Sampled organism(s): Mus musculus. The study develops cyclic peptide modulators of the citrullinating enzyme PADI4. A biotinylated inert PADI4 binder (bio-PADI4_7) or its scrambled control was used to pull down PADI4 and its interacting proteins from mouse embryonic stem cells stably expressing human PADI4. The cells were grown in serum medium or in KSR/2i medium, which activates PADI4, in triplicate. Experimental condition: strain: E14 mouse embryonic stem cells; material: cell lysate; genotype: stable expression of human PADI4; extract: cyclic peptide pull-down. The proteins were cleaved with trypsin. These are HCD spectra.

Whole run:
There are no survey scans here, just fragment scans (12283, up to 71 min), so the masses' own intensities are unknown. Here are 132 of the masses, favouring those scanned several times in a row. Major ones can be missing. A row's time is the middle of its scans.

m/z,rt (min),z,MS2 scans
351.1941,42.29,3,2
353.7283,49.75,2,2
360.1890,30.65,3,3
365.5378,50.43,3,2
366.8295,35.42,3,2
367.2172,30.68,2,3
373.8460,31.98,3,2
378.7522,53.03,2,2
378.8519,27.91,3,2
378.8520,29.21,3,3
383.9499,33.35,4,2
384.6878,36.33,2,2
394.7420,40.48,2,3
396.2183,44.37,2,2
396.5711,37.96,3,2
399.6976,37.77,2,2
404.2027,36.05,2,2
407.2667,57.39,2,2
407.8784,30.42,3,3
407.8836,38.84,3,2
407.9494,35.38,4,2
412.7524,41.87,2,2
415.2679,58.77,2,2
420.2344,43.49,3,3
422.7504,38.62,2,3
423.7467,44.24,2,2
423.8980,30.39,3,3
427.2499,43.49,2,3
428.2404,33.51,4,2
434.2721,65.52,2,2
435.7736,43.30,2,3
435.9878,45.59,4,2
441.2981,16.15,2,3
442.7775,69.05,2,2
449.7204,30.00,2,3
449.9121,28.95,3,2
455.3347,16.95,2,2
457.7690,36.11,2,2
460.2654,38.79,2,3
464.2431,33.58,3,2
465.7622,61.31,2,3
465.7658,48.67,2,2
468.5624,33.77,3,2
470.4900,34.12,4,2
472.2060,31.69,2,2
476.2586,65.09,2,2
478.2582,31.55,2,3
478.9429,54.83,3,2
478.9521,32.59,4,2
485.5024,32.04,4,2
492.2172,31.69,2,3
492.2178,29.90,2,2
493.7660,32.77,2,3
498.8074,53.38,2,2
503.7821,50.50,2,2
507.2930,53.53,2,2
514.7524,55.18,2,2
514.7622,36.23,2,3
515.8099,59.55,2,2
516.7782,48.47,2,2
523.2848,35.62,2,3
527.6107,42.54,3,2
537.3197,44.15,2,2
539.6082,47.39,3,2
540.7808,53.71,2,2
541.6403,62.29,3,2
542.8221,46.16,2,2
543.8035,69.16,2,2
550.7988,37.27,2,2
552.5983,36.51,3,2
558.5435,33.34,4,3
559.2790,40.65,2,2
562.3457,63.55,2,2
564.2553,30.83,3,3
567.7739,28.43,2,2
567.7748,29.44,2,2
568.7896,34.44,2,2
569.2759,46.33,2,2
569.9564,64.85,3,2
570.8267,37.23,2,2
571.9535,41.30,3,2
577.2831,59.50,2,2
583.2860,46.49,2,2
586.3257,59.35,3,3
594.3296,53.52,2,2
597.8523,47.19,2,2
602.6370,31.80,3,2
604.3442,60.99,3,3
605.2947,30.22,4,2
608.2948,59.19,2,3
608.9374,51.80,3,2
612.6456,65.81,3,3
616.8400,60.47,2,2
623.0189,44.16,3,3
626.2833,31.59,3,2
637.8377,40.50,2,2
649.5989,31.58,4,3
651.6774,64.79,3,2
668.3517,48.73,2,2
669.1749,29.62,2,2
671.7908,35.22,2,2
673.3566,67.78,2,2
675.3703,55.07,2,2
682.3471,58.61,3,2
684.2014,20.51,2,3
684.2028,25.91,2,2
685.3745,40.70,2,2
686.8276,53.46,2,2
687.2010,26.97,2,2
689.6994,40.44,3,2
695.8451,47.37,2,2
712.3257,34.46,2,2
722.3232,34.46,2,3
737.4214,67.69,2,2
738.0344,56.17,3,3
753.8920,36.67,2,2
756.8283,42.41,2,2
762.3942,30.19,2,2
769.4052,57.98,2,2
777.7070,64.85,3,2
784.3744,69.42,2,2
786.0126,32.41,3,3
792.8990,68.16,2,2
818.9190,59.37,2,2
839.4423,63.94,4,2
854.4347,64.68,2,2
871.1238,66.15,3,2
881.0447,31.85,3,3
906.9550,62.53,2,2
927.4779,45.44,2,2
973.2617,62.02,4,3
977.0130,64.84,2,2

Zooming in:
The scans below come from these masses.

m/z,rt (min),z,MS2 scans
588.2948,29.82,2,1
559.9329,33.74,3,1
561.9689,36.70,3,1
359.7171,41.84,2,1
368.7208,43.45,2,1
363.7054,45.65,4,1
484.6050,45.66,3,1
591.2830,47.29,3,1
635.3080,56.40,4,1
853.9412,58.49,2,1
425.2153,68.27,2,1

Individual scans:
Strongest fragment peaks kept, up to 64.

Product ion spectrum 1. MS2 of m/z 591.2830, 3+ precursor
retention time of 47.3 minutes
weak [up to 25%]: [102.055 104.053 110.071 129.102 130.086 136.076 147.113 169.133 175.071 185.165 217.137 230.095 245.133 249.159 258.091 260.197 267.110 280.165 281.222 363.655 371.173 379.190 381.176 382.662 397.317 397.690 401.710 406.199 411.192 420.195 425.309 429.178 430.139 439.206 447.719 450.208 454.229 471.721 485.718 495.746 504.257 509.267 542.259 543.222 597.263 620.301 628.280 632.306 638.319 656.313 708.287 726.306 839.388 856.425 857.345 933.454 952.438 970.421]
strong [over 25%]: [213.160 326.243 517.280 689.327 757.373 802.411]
Best match: DSKHEELMLGDPC[+57.0215]LK
Certainty: 99%
Runners-up: none
Peaks accounted for: 147.11 = y1, 260.20 = y2, 517.28 = y4, 632.31 = y5, 689.33 = y6, 802.41 = y7, 401.71 = y7^2+, 933.45 = y8, 597.26 = b5, 726.31 = b6, 363.66 = b6^2+, 839.39 = b7, 420.20 = b7^2+, 970.42 = b8, 485.72 = b8^2+, 542.26 = b9^2+, 628.28 = b11^2+, 129.10 = y1-18, 130.09 = y1-17, 450.21 = b4-18, 708.29 = b6-18, 411.19 = b7-18^2+, 175.07 = a2, 217.14 = LM-28 internal, 230.10 = PC[+57.0215]-28 internal, 245.13 = LM internal, 258.09 = PC[+57.0215] internal, 267.11 = HE internal, 371.17 = PC[+57.0215]L internal, 430.14 = GDPC[+57.0215] internal, 102.06 = E immonium, 104.05 = M immonium, 110.07 = H immonium

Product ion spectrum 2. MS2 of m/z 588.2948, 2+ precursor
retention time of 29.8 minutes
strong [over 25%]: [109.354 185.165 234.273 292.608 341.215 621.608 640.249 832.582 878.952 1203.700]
Best match: QVLM[+15.9949]EQQQR
Certainty: 60%
Runners-up: none
Peaks accounted for: 341.22 = b3

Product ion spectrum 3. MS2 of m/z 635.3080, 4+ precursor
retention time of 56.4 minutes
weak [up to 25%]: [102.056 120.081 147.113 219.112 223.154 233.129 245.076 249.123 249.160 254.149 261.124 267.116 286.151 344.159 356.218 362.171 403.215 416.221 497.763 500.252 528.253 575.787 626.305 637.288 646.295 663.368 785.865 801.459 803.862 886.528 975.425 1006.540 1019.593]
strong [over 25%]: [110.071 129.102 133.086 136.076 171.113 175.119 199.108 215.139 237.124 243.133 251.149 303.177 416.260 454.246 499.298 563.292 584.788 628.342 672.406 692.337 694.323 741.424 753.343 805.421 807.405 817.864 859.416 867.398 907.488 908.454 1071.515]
Best match: IYNHPPHPTM[+15.9949]SVDEVLEM[+15.9949]LQR
Certainty: 99%
Runners-up: none
Peaks accounted for: 175.12 = y1, 303.18 = y2, 416.26 = y3, 563.29 = y4, 692.34 = y5, 805.42 = y6, 403.22 = y6^2+, 528.25 = b4, 859.42 = b7, 646.30 = b11^2+, 753.34 = b13^2+, 817.86 = b14^2+, 867.40 = b15^2+, 286.15 = y2-17, 499.30 = y4-64, 628.34 = y5-64, 741.42 = y6-64, 637.29 = b11-18^2+, 249.16 = a2, 102.06 = E immonium, 110.07 = H immonium, 136.08 = Y immonium

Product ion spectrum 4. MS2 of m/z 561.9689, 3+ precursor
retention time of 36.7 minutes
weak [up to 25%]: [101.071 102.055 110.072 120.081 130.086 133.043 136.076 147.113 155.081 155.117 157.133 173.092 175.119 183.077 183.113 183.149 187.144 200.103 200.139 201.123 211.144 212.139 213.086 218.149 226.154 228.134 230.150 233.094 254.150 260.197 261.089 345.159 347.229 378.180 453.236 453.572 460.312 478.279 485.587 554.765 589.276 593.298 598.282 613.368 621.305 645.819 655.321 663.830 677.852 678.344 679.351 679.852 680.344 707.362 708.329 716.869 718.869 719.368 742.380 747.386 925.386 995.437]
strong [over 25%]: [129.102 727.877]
Best match: TKPPGEEREAEISLK
Certainty: 90%
Runners-up: none
Peaks accounted for: 147.11 = y1, 260.20 = y2, 347.23 = y3, 460.31 = y4, 679.35 = y12^2+, 453.24 = y12^3+, 727.88 = y13^2+, 485.59 = y13^3+, 230.15 = b2, 129.10 = y1-18, 130.09 = y1-17, 718.87 = y13-18^2+, 719.37 = y13-17^2+, 212.14 = b2-18, 593.30 = b6-17, 102.06 = E immonium, 453.57 = y12^3+ M+1, 679.85 = y12^2+ M+1

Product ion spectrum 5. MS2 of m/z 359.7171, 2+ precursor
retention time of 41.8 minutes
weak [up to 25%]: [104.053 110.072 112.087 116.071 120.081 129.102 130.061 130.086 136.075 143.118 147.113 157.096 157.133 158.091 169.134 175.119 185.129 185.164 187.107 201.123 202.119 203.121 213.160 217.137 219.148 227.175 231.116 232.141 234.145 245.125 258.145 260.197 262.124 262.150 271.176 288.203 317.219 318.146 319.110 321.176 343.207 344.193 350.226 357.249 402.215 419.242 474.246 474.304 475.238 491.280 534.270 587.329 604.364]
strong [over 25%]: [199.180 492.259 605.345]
Best match: no confident match

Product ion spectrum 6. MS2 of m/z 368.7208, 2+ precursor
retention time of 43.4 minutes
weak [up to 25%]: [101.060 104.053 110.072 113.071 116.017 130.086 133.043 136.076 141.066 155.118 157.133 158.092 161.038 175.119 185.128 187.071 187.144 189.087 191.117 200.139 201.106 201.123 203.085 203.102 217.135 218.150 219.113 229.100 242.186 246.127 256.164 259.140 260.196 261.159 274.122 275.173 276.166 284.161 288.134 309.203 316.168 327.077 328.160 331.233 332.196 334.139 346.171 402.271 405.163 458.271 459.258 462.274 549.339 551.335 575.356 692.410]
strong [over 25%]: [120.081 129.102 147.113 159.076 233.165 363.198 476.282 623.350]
Best match: not identified

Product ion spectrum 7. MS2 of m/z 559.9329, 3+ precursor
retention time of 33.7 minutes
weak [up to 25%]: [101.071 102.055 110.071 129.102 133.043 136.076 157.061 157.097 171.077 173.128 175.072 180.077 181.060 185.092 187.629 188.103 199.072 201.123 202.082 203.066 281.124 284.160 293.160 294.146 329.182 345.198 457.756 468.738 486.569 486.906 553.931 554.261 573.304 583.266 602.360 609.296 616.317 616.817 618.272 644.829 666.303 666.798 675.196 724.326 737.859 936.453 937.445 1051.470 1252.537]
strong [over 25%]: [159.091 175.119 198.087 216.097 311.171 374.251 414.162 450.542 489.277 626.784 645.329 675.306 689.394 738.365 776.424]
Best match: QSIPSNDC[+57.0215]SSLDAKR
Certainty: 99%
Runners-up: none
Peaks accounted for: 175.12 = y1, 374.25 = y3, 187.63 = y3^2+, 489.28 = y4, 602.36 = y5, 689.39 = y6, 345.20 = y6^2+, 776.42 = y7, 936.45 = y8, 1051.47 = y9, 583.27 = y10^2+, 626.78 = y11^2+, 675.31 = y12^2+, 450.54 = y12^3+, 216.10 = b2, 329.18 = b3, 618.27 = y11-17^2+, 666.30 = y12-18^2+, 666.80 = y12-17^2+, 198.09 = b2-18, 199.07 = b2-17, 311.17 = b3-18, 609.30 = b6-18, 724.33 = b7-18, 101.07 = a1, 188.10 = a2, 553.93 = precursor-18^3+, 554.26 = precursor-17^3+, 157.06 = SS-18 internal, 157.10 = PS-28 internal, 173.13 = SI-28 internal, 175.07 = SS internal, 185.09 = PS internal, 201.12 = SI internal, 202.08 = SN internal, 414.16 = PSND internal, 133.04 = C(cam) immonium

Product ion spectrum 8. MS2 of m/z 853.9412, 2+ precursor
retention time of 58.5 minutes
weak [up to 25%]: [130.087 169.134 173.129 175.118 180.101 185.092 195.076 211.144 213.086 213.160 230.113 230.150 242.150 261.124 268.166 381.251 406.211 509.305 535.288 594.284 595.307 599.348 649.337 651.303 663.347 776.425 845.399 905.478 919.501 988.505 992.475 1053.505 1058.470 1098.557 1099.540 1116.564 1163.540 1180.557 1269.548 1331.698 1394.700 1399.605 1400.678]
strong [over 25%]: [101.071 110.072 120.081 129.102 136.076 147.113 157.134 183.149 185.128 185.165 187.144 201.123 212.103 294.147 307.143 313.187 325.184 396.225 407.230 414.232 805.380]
Best match: AIQTLQM[+15.9949]ELQQIM[+15.9949]K
Certainty: 99%
Runners-up: none
Peaks accounted for: 147.11 = y1, 294.15 = y2, 407.23 = y3, 535.29 = y4, 663.35 = y5, 776.43 = y6, 905.48 = y7, 1180.56 = y9, 1394.70 = y11, 185.13 = b2, 313.19 = b3, 414.23 = b4, 129.10 = y1-18, 130.09 = y1-17, 230.15 = y2-64, 599.35 = y5-64, 988.51 = y8-64, 1116.56 = y9-64, 1163.54 = y9-17, 396.23 = b4-18, 509.31 = b5-18, 157.13 = a2, 101.07 = Q immonium

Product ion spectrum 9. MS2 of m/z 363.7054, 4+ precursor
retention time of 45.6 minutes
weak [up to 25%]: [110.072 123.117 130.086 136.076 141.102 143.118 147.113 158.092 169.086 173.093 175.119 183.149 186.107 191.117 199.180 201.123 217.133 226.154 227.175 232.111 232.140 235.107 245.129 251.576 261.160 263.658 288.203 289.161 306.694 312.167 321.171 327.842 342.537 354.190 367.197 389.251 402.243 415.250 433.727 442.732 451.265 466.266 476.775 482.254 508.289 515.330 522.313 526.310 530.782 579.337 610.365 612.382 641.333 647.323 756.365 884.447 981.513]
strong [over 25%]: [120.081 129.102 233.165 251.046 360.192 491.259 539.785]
Best match: LLFPPKDDHTLR
Certainty: 99%
Runners-up: none
Peaks accounted for: 175.12 = y1, 288.20 = y2, 389.25 = y3, 526.31 = y4, 263.66 = y4^2+, 641.33 = y5, 321.17 = y5^2+, 756.37 = y6, 442.73 = y7^2+, 981.51 = y8, 491.26 = y8^2+, 327.84 = y8^3+, 539.79 = y9^2+, 360.19 = y9^3+, 227.18 = b2, 158.09 = y1-17, 312.17 = y5-18^2+, 433.73 = y7-18^2+, 482.25 = y8-18^2+, 530.78 = y9-18^2+, 199.18 = a2, 217.13 = FP-28 internal, 226.15 = PK internal, 233.17 = LF-28 internal, 245.13 = FP internal, 261.16 = LF internal, 110.07 = H immonium, 120.08 = F immonium

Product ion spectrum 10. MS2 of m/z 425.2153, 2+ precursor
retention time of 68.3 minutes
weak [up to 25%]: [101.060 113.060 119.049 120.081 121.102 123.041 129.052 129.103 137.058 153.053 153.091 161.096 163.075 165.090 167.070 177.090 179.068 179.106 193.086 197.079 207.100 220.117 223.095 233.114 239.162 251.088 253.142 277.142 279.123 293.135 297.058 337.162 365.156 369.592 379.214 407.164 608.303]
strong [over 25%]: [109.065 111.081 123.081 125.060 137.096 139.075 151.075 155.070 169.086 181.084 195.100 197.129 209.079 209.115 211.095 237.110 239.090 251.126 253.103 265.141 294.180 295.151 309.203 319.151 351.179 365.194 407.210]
Best match: KQGETMR
Certainty: 60%
Runners-up: none
Peaks accounted for: 407.21 = y3

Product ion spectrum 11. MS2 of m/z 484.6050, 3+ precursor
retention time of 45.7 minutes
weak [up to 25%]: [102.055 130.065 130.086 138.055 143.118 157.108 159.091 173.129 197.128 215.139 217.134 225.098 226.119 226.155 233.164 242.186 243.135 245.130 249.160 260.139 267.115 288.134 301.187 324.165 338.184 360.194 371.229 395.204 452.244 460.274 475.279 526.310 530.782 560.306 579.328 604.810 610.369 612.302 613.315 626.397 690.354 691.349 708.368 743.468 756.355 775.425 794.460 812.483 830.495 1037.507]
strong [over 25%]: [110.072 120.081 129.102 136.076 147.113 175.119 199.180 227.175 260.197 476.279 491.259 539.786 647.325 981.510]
Same neutral mass as scan 9, in a different charge state and at about the same time. Shared peaks include that scan's b2, y1, y4, y8, y8^2+, y9^2+ and y9^3+.
Best match: LLFPPKDDHTLR
Certainty: 99%
Runners-up: none
Peaks accounted for: 175.12 = y1, 526.31 = y4, 981.51 = y8, 491.26 = y8^2+, 539.79 = y9^2+, 360.19 = y9^3+, 613.32 = y10^2+, 227.18 = b2, 157.11 = y1-18, 530.78 = y9-18^2+, 604.81 = y10-17^2+, 199.18 = a2, 110.07 = H immonium, 120.08 = F immonium

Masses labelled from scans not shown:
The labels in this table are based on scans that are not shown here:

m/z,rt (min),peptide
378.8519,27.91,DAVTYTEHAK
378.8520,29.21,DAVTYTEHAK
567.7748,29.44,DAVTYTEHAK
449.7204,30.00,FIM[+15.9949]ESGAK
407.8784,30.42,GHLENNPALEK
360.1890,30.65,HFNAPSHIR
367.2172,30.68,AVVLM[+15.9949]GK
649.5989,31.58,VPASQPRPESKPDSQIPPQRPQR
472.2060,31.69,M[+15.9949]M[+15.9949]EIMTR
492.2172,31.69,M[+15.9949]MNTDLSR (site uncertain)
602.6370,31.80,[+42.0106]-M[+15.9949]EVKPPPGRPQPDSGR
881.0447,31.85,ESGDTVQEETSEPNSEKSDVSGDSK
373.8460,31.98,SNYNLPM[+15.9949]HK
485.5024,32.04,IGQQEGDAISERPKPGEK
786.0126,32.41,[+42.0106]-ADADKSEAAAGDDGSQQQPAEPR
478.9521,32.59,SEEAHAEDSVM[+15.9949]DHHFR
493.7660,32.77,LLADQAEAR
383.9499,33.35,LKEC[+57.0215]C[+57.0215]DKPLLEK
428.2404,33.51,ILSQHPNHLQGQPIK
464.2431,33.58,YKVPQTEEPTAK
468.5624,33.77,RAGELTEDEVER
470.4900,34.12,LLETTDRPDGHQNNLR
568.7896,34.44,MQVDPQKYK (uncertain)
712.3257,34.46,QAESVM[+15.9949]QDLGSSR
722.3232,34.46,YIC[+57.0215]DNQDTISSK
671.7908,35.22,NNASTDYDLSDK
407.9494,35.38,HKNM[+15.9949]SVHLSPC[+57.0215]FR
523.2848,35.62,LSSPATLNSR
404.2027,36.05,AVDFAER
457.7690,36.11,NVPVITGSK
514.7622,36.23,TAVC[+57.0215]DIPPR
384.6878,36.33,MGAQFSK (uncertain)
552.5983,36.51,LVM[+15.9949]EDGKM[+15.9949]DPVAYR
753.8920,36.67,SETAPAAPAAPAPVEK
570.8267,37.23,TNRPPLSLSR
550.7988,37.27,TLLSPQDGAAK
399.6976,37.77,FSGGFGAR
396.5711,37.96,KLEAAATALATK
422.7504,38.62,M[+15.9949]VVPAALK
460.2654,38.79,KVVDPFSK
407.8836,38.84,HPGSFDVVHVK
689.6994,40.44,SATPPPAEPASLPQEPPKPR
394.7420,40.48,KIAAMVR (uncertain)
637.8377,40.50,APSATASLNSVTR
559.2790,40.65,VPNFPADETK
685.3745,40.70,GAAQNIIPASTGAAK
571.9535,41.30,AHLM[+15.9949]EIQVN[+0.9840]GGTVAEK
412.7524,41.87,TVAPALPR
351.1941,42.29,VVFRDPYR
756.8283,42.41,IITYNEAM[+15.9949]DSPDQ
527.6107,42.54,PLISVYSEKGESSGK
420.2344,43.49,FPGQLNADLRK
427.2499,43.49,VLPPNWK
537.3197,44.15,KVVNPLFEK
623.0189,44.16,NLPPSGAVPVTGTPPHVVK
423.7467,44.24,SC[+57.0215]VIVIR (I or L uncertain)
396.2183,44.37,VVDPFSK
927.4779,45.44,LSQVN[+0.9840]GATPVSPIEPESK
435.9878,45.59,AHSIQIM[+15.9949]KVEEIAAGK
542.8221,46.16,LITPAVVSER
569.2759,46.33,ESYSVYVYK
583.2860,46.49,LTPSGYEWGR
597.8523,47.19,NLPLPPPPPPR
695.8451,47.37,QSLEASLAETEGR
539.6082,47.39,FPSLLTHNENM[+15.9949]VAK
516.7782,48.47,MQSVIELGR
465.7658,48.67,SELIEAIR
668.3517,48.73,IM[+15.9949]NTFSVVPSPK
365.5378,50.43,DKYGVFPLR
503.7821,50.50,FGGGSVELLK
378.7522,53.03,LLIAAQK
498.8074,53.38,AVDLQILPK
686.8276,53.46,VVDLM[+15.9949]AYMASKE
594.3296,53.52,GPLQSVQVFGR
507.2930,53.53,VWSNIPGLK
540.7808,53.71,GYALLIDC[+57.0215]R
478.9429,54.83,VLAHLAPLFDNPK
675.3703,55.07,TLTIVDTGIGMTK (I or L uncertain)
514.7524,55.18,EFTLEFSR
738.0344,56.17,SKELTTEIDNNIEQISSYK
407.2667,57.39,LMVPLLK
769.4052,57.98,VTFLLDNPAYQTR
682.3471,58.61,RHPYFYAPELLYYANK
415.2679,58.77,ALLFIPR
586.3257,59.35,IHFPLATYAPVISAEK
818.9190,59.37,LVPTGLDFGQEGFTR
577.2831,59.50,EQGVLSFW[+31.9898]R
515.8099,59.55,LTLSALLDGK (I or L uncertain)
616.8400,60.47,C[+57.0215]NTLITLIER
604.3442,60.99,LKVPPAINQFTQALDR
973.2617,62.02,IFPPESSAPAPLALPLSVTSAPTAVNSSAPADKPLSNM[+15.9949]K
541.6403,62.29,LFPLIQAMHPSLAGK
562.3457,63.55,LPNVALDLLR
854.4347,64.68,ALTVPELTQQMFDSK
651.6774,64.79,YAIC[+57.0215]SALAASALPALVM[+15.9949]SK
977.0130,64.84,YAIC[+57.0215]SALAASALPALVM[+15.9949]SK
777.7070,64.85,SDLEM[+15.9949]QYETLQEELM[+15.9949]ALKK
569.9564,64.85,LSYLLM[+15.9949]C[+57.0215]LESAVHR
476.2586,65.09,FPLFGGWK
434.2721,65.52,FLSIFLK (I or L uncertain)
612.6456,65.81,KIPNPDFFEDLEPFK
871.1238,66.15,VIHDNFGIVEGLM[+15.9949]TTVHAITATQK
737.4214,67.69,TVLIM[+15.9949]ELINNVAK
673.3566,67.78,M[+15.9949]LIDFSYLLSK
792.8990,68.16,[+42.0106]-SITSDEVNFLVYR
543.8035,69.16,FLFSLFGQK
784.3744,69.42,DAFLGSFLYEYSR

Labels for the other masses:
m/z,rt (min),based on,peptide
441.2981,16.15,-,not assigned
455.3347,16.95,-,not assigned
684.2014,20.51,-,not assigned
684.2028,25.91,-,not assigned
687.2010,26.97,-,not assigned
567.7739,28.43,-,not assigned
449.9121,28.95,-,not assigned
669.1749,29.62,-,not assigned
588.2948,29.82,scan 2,QVLM[+15.9949]EQQQR (uncertain)
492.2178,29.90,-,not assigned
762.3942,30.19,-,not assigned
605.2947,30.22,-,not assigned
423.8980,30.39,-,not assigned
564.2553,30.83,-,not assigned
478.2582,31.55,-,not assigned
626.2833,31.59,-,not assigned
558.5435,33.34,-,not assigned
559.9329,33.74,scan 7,QSIPSNDC[+57.0215]SSLDAKR
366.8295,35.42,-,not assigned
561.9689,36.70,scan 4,TKPPGEEREAEISLK
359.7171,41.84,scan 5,not assigned
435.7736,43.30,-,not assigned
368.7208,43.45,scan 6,not assigned
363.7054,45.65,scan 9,LLFPPKDDHTLR
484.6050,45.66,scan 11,LLFPPKDDHTLR
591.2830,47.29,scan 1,DSKHEELMLGDPC[+57.0215]LK
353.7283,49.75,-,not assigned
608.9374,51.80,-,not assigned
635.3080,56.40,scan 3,IYNHPPHPTM[+15.9949]SVDEVLEM[+15.9949]LQR
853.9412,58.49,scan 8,AIQTLQM[+15.9949]ELQQIM[+15.9949]K
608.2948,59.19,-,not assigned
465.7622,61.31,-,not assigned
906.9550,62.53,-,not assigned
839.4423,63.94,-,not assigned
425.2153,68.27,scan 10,KQGETMR (uncertain)
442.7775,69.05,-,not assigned